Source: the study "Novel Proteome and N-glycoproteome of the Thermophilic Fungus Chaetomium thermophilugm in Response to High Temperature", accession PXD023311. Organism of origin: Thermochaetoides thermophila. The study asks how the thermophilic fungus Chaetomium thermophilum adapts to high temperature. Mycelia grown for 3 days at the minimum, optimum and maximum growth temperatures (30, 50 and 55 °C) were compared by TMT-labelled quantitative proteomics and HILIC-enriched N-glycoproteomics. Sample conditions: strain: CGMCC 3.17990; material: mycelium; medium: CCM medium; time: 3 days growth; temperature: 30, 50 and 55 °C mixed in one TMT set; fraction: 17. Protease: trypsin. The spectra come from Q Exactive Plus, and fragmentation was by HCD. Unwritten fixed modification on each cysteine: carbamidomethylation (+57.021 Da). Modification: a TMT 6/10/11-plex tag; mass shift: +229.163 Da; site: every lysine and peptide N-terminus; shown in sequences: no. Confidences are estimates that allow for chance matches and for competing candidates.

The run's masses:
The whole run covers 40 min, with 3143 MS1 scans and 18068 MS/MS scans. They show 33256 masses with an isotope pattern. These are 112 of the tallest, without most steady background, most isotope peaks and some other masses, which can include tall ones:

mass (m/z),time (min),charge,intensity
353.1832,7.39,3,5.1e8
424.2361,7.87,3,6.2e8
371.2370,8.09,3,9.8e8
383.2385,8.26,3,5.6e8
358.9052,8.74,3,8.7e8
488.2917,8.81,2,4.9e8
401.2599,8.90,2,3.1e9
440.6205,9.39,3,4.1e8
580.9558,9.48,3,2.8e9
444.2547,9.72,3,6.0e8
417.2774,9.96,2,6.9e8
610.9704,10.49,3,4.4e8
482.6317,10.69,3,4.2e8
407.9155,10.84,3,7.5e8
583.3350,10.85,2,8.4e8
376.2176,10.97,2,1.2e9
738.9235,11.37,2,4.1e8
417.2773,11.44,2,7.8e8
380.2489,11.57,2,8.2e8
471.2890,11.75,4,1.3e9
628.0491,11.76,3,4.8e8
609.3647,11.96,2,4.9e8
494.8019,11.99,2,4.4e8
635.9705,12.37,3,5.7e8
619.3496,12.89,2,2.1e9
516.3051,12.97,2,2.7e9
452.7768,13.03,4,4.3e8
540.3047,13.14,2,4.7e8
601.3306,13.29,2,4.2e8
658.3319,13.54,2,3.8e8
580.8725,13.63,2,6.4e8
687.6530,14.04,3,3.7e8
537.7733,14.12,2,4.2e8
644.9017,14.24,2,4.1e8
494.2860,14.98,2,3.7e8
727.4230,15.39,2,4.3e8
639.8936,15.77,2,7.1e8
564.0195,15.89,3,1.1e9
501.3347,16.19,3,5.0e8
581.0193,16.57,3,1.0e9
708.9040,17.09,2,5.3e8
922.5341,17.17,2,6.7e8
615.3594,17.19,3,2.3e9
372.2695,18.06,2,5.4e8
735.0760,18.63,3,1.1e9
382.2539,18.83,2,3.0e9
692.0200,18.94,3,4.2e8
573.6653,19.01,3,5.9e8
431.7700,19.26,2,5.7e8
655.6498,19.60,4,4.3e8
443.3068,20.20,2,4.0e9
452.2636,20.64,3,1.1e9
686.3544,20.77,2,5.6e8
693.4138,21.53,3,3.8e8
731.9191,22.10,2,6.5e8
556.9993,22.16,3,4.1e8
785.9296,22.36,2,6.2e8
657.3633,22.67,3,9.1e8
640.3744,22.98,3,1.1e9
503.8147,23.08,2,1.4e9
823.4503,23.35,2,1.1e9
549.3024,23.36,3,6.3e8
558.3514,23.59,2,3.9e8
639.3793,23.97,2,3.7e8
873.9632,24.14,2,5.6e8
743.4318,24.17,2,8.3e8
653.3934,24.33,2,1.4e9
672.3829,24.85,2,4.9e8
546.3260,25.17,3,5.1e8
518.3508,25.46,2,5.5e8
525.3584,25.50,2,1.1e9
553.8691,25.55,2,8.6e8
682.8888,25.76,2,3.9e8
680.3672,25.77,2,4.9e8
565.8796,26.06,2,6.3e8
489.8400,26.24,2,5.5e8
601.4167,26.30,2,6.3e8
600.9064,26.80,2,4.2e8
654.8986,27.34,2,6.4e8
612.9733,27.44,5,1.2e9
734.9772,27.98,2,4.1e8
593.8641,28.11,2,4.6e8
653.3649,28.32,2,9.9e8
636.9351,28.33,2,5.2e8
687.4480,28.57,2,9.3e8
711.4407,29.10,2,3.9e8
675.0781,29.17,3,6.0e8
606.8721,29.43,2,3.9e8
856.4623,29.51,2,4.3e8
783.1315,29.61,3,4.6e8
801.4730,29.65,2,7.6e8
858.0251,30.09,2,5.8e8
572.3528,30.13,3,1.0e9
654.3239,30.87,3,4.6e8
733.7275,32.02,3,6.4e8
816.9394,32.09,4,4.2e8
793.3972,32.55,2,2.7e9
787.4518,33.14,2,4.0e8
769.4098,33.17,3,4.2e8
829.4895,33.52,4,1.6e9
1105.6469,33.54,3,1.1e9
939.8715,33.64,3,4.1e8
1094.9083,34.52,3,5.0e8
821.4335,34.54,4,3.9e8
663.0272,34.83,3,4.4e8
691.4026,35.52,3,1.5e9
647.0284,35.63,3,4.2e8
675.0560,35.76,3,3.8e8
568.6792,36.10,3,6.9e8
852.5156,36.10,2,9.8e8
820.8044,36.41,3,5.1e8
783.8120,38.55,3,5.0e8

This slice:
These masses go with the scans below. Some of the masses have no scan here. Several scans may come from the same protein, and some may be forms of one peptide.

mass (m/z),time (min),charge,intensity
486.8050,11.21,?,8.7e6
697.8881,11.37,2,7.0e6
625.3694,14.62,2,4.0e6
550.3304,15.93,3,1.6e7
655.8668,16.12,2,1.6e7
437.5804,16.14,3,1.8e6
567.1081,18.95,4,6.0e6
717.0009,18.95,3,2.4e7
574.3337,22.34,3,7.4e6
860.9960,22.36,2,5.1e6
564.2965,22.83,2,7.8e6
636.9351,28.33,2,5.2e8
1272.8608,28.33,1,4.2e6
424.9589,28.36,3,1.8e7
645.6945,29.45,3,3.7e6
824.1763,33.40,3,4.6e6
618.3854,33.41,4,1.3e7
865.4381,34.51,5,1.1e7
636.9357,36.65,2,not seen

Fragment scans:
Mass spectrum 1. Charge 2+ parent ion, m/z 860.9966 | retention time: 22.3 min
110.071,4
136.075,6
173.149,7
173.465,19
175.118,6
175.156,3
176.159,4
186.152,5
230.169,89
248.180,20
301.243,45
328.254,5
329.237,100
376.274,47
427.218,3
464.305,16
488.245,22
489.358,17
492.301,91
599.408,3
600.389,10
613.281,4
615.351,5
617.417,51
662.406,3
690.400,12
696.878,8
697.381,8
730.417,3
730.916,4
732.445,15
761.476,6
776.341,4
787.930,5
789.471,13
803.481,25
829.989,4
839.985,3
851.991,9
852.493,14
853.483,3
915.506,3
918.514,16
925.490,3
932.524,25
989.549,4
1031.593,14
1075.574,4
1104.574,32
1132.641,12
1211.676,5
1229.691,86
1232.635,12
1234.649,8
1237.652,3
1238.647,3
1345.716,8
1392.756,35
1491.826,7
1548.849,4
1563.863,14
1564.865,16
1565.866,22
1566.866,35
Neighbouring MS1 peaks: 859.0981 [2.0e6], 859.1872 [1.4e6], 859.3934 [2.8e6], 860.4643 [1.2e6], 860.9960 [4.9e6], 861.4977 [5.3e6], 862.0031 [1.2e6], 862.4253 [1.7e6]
Peptide call: VYPTVEADQLK
Conf.: 0.99
Source protein: Putative mRNA decapping protein (CTHT_0038110, G0S8A3, Chaetomium thermophilum)
Interpreted peaks:
376.274	y1
489.358	y2
617.417	y3
732.445	y4
803.481	y5
932.524	y6
1031.593	y7
1132.641	y8
1229.691	y9
615.351	y9²⁺
1392.756	y10
696.878	y10²⁺
329.237	b1
492.301	b2
690.400	b4
789.471	b5
918.514	b6
989.549	b7
1104.574	b8
1232.635	b9
1345.716	b10
599.408	y3-H2O
600.389	y3-NH3
1211.676	y9-H2O
301.243	a1
464.305	a2
662.406	a4
761.476	a5
851.991	precursor-H2O²⁺
427.218	PTVE internal
613.281	PTVEAD internal
136.075	Imm-Y
230.169	tag ion
697.381	y10²⁺ 13C
852.493	precursor-H2O²⁺ 13C

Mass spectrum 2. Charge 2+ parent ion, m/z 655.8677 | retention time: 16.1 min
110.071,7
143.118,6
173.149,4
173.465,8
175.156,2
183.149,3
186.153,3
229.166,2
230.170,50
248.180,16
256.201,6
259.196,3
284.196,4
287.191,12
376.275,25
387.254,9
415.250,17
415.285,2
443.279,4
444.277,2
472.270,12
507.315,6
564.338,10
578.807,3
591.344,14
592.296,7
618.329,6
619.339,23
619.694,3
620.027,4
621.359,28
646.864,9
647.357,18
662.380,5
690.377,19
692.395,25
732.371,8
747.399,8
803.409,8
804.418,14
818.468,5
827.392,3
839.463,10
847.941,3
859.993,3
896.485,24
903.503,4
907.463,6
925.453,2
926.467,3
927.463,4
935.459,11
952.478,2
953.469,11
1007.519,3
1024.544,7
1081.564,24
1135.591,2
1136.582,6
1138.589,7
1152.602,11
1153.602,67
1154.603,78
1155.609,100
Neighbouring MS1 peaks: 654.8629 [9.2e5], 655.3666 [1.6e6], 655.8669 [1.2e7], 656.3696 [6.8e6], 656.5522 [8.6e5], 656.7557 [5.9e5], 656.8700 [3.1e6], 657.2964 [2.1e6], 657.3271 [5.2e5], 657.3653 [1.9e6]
Peptide call: GQGFAGGMK
Conf.: 0.99
Source protein: Large ribosomal subunit protein uL3m (CTHT_0002530, G0RZD0, Chaetomium thermophilum)
Interpreted peaks:
376.275	y1
507.315	y2
564.338	y3
621.359	y4
692.395	y5
839.463	y6
896.485	y7
1024.544	y8
287.191	b1
415.250	b2
472.270	b3
619.339	b4
690.377	b5
747.399	b6
804.418	b7
935.459	b8
1007.519	y8-NH3
259.196	a1
387.254	a2
444.277	a3
591.344	a4
662.380	a5
907.463	a8
646.864	precursor-H2O²⁺
647.357	precursor-NH3²⁺
230.170	tag ion

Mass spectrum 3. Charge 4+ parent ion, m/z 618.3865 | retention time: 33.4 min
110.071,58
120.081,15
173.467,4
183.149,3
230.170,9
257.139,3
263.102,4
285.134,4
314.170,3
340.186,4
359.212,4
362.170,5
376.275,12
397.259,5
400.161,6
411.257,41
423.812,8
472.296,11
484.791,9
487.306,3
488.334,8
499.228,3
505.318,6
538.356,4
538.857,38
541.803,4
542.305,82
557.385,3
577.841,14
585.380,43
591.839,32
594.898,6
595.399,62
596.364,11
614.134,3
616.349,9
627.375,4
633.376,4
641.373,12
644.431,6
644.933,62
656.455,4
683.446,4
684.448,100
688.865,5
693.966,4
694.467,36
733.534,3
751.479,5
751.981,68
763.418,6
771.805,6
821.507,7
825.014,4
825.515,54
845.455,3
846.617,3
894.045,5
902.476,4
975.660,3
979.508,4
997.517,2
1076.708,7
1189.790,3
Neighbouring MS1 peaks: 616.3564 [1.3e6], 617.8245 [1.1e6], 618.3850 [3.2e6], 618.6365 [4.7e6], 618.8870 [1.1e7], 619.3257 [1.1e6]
Peptide call: ELLVHFDVVITELKK
Conf.: 0.99
Source protein: Squalene synthase (CTHT_0047830, G0SAU6, Chaetomium thermophilum)
Interpreted peaks:
376.275	y1
733.534	y2
846.617	y3
423.812	y3²⁺
975.660	y4
488.334	y4²⁺
1076.708	y5
538.857	y5²⁺
1189.790	y6
595.399	y6²⁺
644.933	y7²⁺
694.467	y8²⁺
751.981	y9²⁺
825.515	y10²⁺
894.045	y11²⁺
596.364	y11³⁺
359.212	b1
472.296	b2
585.380	b3
684.448	b4
821.507	b5
411.257	b5²⁺
484.791	b6²⁺
542.305	b7²⁺
591.839	b8²⁺
641.373	b9²⁺
557.385	a3
656.455	a4
614.134	precursor-NH3⁴⁺
257.139	HF-CO internal
263.102	FD internal
285.134	HF internal
314.170	DVV internal
362.170	FDV internal
400.161	HFD internal
499.228	VHFD internal
110.071	Imm-H
120.081	Imm-F
230.170	tag ion

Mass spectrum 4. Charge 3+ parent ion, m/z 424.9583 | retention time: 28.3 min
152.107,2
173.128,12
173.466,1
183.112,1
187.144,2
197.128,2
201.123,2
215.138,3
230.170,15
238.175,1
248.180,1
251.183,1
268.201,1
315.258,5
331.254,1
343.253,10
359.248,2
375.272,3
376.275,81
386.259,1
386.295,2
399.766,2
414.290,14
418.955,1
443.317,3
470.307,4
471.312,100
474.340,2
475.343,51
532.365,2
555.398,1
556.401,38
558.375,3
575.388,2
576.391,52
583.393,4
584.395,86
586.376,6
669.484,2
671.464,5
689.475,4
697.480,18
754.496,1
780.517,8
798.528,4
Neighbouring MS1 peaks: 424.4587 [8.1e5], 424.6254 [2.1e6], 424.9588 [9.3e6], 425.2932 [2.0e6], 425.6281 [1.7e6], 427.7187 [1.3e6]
Peptide call: LAGILTVK
Conf.: 0.99
Source protein: Aconitate hydratase, mitochondrial (CTHT_0048840, G0SB45, Chaetomium thermophilum)
Interpreted peaks:
376.275	y1
475.343	y2
238.175	y2²⁺
576.391	y3
689.475	y4
343.253	b1
414.290	b2
471.312	b3
584.395	b4
697.480	b5
798.528	b6
359.248	y1-NH3
558.375	y3-H2O
671.464	y4-H2O
780.517	b6-H2O
315.258	a1
386.295	a2
443.317	a3
556.401	a4
669.484	a5
418.955	precursor-H2O³⁺
173.128	TV-CO internal
183.112	TV-H2O internal
187.144	LT-CO internal
197.128	LT-H2O internal
201.123	TV internal
215.138	LT internal
230.170	tag ion

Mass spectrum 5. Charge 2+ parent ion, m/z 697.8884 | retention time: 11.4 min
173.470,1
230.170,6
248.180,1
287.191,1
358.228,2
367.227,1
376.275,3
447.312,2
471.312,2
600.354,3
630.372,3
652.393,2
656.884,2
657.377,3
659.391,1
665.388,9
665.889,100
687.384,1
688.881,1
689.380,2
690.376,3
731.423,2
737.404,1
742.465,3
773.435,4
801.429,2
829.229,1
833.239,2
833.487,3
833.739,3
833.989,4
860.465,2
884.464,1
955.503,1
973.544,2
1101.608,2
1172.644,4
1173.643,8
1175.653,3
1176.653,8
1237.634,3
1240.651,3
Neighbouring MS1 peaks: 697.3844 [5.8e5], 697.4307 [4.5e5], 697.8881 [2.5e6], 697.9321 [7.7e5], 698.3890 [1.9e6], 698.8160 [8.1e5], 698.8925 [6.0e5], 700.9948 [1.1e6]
Peptide call: GALESNM[Oxidation]AK
Conf.: 0.90
Source protein: Putative inorganic phosphate transporter protein (CTHT_0007540, G0RYQ7, Chaetomium thermophilum)
Interpreted peaks:
376.275	y1
447.312	y2
287.191	b1
358.228	b2
471.312	b3
600.354	b4
687.384	b5
801.429	b6
690.376	y4-H2O
731.423	y5-CH4SO
860.465	y6-CH4SO
973.544	y7-CH4SO
884.464	b7-CH4SO
955.503	b8-CH4SO
659.391	a5
773.435	a6
665.889	precursor-CH4SO²⁺
688.881	precursor-H2O²⁺
689.380	precursor-NH3²⁺
230.170	tag ion

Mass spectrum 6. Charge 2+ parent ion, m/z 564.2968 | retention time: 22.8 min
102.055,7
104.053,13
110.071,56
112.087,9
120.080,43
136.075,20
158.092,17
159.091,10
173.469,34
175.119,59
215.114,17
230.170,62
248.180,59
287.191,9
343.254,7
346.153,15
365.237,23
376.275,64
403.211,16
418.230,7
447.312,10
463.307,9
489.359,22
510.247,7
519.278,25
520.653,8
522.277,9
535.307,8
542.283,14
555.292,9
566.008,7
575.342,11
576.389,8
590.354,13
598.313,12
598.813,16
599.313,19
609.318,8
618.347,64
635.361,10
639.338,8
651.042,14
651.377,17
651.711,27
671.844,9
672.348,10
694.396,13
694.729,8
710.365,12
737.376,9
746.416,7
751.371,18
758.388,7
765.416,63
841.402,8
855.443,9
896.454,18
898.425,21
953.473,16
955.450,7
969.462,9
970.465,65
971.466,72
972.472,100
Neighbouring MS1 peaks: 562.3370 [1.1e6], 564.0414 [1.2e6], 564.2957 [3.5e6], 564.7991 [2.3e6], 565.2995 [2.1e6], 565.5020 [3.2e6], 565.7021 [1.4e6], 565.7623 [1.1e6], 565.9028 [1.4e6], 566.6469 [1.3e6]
Peptide call: GMTVFMGR
Conf.: 0.99
Source protein: Large ribosomal subunit protein uL3m (CTHT_0002530, G0RZD0, Chaetomium thermophilum)
Interpreted peaks:
175.119	y1
510.247	y4
609.318	y5
710.365	y6
841.402	y7
287.191	b1
418.230	b2
519.278	b3
618.347	b4
765.416	b5
896.454	b6
953.473	b7
158.092	y1-NH3
215.114	y2-NH3
346.153	y3-NH3
590.354	a4
555.292	precursor-H2O²⁺
104.053	Imm-M
112.087	Imm-R-NH3
120.080	Imm-F
230.170	tag ion

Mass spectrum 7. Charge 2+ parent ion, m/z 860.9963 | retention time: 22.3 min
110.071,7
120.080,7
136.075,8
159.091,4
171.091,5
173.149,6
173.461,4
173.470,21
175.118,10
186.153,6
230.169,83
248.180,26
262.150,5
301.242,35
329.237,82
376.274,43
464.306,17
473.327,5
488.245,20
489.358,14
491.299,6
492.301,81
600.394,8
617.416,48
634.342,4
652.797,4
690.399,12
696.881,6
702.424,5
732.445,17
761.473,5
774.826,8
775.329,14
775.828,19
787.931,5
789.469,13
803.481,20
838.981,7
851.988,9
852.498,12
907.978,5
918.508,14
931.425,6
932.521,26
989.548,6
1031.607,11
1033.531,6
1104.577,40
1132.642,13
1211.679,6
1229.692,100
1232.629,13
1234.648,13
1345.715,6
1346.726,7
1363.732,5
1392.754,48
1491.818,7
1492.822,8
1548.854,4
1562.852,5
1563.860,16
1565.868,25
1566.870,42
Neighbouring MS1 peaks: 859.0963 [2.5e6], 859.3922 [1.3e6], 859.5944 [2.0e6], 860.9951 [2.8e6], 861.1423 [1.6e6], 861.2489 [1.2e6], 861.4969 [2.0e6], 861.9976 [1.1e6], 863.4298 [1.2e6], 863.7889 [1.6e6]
The same precursor as scan 1 and at about the same time. The peaks in common include that scan's y3, y4, y5, y6, y8, y9, y10 and y10²⁺.
Peptide call: VYPTVEADQLK
Conf.: 0.99
Source protein: Putative mRNA decapping protein (CTHT_0038110, G0S8A3, Chaetomium thermophilum)
Interpreted peaks:
376.274	y1
489.358	y2
617.416	y3
732.445	y4
803.481	y5
932.521	y6
1132.642	y8
1229.692	y9
1392.754	y10
696.881	y10²⁺
329.237	b1
492.301	b2
690.399	b4
789.469	b5
918.508	b6
989.548	b7
1104.577	b8
1232.629	b9
1345.715	b10
600.394	y3-NH3
1211.679	y9-H2O
301.242	a1
464.306	a2
761.473	a5
851.988	precursor-H2O²⁺
136.075	Imm-Y
230.169	tag ion
1346.726	b10 13C

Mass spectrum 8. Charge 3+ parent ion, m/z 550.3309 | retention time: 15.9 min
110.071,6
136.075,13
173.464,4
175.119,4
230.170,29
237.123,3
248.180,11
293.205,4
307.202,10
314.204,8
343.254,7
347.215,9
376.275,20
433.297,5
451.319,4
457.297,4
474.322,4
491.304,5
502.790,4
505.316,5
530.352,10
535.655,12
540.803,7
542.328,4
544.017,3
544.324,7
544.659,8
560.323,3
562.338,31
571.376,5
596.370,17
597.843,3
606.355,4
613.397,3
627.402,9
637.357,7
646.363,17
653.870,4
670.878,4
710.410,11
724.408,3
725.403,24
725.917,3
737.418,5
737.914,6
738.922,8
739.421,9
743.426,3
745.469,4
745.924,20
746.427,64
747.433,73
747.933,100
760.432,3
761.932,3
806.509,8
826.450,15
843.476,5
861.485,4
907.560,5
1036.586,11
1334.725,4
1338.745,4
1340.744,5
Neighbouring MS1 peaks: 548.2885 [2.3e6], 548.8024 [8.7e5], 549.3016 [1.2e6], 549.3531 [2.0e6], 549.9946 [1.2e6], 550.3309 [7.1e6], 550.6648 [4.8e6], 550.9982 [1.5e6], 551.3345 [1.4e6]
Peptide call: LNRPLTYGEK
Conf.: 0.99
Source protein: Aconitate hydratase, mitochondrial (CTHT_0048840, G0SB45, Chaetomium thermophilum)
Interpreted peaks:
376.275	y1
505.316	y2
562.338	y3
725.403	y4
826.450	y5
1036.586	y7
653.870	y9²⁺
343.254	b1
457.297	b2
613.397	b3
307.202	b3²⁺
544.324	b7²⁺
637.357	b9²⁺
596.370	b3-NH3
347.215	b4-NH3²⁺
806.509	b5-NH3
907.560	b6-NH3
544.659	precursor-NH3³⁺
136.075	Imm-Y
230.170	tag ion

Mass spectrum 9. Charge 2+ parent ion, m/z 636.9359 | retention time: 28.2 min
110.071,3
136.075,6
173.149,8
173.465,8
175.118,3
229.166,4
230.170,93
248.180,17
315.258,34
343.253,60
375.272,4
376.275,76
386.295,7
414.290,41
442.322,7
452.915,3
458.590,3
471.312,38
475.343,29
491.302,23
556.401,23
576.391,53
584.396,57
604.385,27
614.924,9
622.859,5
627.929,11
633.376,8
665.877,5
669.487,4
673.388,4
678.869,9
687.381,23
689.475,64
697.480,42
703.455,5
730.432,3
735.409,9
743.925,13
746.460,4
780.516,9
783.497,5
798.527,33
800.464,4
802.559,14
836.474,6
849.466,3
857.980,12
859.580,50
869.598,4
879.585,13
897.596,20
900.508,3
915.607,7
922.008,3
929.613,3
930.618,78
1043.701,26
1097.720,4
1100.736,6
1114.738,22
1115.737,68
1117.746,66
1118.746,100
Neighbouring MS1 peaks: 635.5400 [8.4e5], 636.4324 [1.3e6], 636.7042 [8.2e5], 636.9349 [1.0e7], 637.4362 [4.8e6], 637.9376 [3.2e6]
Same neutral mass as scan 4, in a different charge state and at about the same time. The peaks in common include scan 4's b3, b4, b5, b6, y1, y2, y3 and y4.
Peptide call: LAGILTVK
Conf.: 0.99
Source protein: Aconitate hydratase, mitochondrial (CTHT_0048840, G0SB45, Chaetomium thermophilum)
Interpreted peaks:
376.275	y1
475.343	y2
576.391	y3
689.475	y4
802.559	y5
859.580	y6
930.618	y7
343.253	b1
414.290	b2
471.312	b3
584.396	b4
697.480	b5
798.527	b6
897.596	b7
780.516	b6-H2O
879.585	b7-H2O
315.258	a1
386.295	a2
556.401	a4
669.487	a5
869.598	a7
627.929	precursor-H2O²⁺
230.170	tag ion

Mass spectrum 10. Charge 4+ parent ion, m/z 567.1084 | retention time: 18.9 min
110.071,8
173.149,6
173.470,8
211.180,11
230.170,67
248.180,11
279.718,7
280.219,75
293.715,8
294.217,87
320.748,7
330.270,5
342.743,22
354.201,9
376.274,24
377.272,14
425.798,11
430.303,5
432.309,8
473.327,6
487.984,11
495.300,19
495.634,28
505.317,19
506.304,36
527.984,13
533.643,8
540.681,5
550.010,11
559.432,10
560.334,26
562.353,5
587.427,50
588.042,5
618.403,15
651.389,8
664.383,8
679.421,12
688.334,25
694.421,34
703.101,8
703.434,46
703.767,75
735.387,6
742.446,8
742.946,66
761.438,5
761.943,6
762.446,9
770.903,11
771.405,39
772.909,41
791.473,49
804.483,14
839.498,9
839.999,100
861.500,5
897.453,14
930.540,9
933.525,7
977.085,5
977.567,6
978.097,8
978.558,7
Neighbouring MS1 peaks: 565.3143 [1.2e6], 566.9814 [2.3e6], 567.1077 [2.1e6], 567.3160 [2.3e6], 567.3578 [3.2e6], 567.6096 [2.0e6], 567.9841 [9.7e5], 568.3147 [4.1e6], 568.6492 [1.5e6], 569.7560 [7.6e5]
Peptide call: KPPPPKEWIEK
Conf.: 0.99
Source protein: Large ribosomal subunit protein uL3m (CTHT_0002530, G0RZD0, Chaetomium thermophilum)
Interpreted peaks:
376.274	y1
505.317	y2
618.403	y3
804.483	y4
933.525	y5
694.421	y7²⁺
742.946	y8²⁺
495.634	y8³⁺
791.473	y9²⁺
527.984	y9³⁺
839.999	y10²⁺
560.334	y10³⁺
587.427	b1
294.217	b1²⁺
342.743	b2²⁺
487.984	b7³⁺
550.010	b8³⁺
559.432	a1
230.170	tag ion

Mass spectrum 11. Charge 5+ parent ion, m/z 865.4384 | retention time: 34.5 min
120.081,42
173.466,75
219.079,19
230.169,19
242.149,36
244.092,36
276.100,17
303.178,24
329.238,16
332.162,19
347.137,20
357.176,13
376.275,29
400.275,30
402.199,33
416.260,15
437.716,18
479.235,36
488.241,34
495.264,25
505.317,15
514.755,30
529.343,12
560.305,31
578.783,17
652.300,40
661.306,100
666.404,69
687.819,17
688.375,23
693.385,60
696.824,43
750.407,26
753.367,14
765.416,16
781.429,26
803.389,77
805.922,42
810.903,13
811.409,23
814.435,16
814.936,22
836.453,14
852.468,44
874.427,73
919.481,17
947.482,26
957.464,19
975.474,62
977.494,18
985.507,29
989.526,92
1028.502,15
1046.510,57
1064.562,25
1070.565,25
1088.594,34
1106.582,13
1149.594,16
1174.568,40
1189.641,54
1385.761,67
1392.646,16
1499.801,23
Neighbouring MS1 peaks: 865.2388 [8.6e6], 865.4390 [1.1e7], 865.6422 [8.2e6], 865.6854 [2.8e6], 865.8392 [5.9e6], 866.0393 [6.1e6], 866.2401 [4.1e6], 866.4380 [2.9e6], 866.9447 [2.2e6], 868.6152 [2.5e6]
Peptide call: VACQDATAQM[Oxidation]AILQFMSAGLDQVQNPVTVHADHLIAGR selected as M+1
Conf.: 0.98
Source protein: Aconitate hydratase, mitochondrial (CTHT_0048840, G0SB45, Chaetomium thermophilum)
Interpreted peaks:
303.178	y3
416.260	y4
529.343	y5
666.404	y6
781.429	y7
852.468	y8
989.526	y9
495.264	y9²⁺
1088.594	y10
1189.641	y11
1385.761	y13
693.385	y13²⁺
1499.801	y14
750.407	y14²⁺
814.435	y15²⁺
985.507	y18²⁺
1070.565	y20²⁺
1149.594	y22²⁺
329.238	b1
400.275	b2
560.305	b3
803.389	b5
874.427	b6
975.474	b7
1046.510	b8
1174.568	b9
1392.646	b11
805.922	y15-NH3²⁺
919.481	y17-NH3²⁺
957.464	b7-H2O
1028.502	b8-H2O
947.482	a7
219.079	M[Oxidation]A internal
242.149	LQ internal
244.092	QD internal
276.100	QM[Oxidation] internal
332.162	M[Oxidation]AI internal
347.137	AQM[Oxidation] internal
357.176	LDQ internal
120.081	Imm-F
230.169	tag ion
814.936	y15²⁺ 13C

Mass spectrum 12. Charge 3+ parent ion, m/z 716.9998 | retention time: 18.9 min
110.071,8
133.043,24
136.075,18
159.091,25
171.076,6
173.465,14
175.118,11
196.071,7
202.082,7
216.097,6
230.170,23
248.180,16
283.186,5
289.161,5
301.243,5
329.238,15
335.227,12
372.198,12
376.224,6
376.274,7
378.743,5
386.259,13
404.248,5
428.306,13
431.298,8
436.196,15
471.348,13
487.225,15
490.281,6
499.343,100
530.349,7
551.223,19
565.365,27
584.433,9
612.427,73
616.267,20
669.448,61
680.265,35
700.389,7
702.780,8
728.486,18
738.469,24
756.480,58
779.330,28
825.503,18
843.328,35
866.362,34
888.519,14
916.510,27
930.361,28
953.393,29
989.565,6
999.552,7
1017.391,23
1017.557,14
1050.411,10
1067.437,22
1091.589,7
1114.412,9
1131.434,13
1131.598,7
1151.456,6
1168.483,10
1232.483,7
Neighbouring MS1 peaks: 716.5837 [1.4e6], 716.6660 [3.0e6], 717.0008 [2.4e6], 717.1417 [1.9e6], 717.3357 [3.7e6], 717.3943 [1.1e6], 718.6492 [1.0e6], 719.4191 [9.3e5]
Peptide call: VGLIGSCTNSSYEDM[Oxidation]NR selected as M+1
Conf.: 0.99
Source protein: Aconitate hydratase, mitochondrial (CTHT_0048840, G0SB45, Chaetomium thermophilum)
Interpreted peaks:
175.118	y1
289.161	y2
436.196	y3
551.223	y4
680.265	y5
843.328	y6
930.361	y7
1017.391	y8
1131.434	y9
1232.483	y10
329.238	b1
386.259	b2
499.343	b3
612.427	b4
669.448	b5
756.480	b6
916.510	b7
1017.557	b8
1131.598	b9
372.198	y3-CH4SO
487.225	y4-CH4SO
616.267	y5-CH4SO
779.330	y6-CH4SO
866.362	y7-CH4SO
953.393	y8-CH4SO
1067.437	y9-CH4SO
1114.412	y9-NH3
1168.483	y10-CH4SO
738.469	b6-H2O
999.552	b8-H2O
301.243	a1
471.348	a3
584.433	a4
728.486	a6
888.519	a7
989.565	a8
202.082	NS internal
216.097	TN internal
133.043	Imm-C(cam)
136.075	Imm-Y
230.170	tag ion

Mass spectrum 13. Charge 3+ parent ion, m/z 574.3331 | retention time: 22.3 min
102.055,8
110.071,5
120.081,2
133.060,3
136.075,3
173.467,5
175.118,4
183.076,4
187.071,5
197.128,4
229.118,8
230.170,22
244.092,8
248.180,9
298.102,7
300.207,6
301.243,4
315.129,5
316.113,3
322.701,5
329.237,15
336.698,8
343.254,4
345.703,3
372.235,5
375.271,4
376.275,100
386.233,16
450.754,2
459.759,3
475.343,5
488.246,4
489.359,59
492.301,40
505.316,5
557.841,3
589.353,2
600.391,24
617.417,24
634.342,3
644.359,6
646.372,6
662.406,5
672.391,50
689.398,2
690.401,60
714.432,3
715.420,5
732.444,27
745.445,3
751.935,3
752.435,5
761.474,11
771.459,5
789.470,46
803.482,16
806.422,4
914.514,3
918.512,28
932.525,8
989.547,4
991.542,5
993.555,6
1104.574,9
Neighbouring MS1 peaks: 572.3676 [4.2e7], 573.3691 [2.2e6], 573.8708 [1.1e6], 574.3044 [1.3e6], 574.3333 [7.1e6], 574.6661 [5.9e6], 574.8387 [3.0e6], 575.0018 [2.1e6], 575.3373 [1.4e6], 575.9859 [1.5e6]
Same neutral mass as scan 7, in a different charge state and at about the same time. The peaks in common include that scan's b7, b8, y1, y2, y3, y4, y5 and y6.
Peptide call: VYPTVEADQLK
Conf.: 0.99
Source protein: Putative mRNA decapping protein (CTHT_0038110, G0S8A3, Chaetomium thermophilum)
Interpreted peaks:
376.275	y1
489.359	y2
617.417	y3
732.444	y4
803.482	y5
932.525	y6
329.237	b1
492.301	b2
589.353	b3
690.401	b4
789.470	b5
918.512	b6
989.547	b7
1104.574	b8
600.391	y3-NH3
714.432	y4-H2O
715.420	y4-NH3
914.514	y6-H2O
672.391	b4-H2O
771.459	b5-H2O
301.243	a1
662.406	a4
761.474	a5
187.071	AD internal
229.118	VE internal
244.092	DQ internal
298.102	EAD-H2O internal
315.129	ADQ internal
316.113	EAD internal
102.055	Imm-E
136.075	Imm-Y
230.170	tag ion

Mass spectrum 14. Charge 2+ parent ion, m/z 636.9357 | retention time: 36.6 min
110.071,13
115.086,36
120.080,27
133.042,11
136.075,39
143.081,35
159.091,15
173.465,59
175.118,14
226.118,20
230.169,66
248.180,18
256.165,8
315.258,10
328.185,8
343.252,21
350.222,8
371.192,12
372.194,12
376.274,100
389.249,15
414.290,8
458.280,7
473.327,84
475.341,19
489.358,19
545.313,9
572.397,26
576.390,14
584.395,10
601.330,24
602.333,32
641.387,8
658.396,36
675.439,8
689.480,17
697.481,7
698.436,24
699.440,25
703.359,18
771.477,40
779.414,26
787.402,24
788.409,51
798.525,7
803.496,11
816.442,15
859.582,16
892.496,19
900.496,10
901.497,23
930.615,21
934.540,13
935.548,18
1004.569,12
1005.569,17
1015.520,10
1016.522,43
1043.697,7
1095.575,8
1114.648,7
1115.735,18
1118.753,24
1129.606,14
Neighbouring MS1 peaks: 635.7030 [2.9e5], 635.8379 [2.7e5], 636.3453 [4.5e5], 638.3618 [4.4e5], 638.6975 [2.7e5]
The same precursor as scan 9, but 8 min later. Shared peaks include that scan's b5, b6, y1, y2, y3, y4, y6 and y7.
Peptide call: LAGILTVK
Conf.: 0.99
Source protein: Aconitate hydratase, mitochondrial (CTHT_0048840, G0SB45, Chaetomium thermophilum)
Interpreted peaks:
376.274	y1
475.341	y2
576.390	y3
689.480	y4
859.582	y6
930.615	y7
343.252	b1
414.290	b2
584.395	b4
697.481	b5
798.525	b6
315.258	a1
230.169	tag ion
Probable co-eluting peptide: EVSLLYCLPQPK (3+), giving b2 458.280, y2 473.327, b3 545.313, b4 658.396, y4 698.436, b5 771.477, b6 934.540

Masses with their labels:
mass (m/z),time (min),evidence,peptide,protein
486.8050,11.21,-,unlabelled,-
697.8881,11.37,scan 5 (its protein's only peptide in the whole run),GALESNM[Oxidation]AK,Putative inorganic phosphate transporter protein (G0RYQ7) (rests on one peptide)
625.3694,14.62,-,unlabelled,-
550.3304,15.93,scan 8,LNRPLTYGEK,"Aconitate hydratase, mitochondrial (G0SB45)"
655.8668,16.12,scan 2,GQGFAGGMK,Large ribosomal subunit protein uL3m (G0RZD0)
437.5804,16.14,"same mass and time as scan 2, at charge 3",GQGFAGGMK,Large ribosomal subunit protein uL3m (G0RZD0)
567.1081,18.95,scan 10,KPPPPKEWIEK,Large ribosomal subunit protein uL3m (G0RZD0)
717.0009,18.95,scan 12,VGLIGSCTNSSYEDM[Oxidation]NR selected as M+1,"Aconitate hydratase, mitochondrial (G0SB45)"
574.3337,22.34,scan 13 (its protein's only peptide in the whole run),VYPTVEADQLK,Putative mRNA decapping protein (G0S8A3) (rests on one peptide)
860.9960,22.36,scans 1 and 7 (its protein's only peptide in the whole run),VYPTVEADQLK,Putative mRNA decapping protein (G0S8A3) (rests on one peptide)
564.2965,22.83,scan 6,GMTVFMGR,Large ribosomal subunit protein uL3m (G0RZD0)
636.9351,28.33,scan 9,LAGILTVK,"Aconitate hydratase, mitochondrial (G0SB45)"
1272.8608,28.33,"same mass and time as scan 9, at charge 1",LAGILTVK,"Aconitate hydratase, mitochondrial (G0SB45)"
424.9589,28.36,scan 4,LAGILTVK,"Aconitate hydratase, mitochondrial (G0SB45)"
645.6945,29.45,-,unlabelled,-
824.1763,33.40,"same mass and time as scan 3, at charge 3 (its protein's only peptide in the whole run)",ELLVHFDVVITELKK,Squalene synthase (G0SAU6) (rests on one peptide)
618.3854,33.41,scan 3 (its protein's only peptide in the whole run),ELLVHFDVVITELKK,Squalene synthase (G0SAU6) (rests on one peptide)
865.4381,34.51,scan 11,VACQDATAQM[Oxidation]AILQFMSAGLDQVQNPVTVHADHLIAGR selected as M+1,"Aconitate hydratase, mitochondrial (G0SB45)"
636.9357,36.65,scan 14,LAGILTVK,"Aconitate hydratase, mitochondrial (G0SB45)"

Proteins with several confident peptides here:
- Scans 2, 6 and 10: 3 peptides of Large ribosomal subunit protein uL3m (CTHT_0002530, G0RZD0, Chaetomium thermophilum). These scans cover residues 107-114, 213-221 and 308-318 of its 417 residues.
- Scans 4, 8, 9, 11, 12 and 14: 4 peptides of Aconitate hydratase, mitochondrial (CTHT_0048840, G0SB45, Chaetomium thermophilum). These scans cover residues 65-74, 102-139, 235-242 and 363-379 of its 764 residues.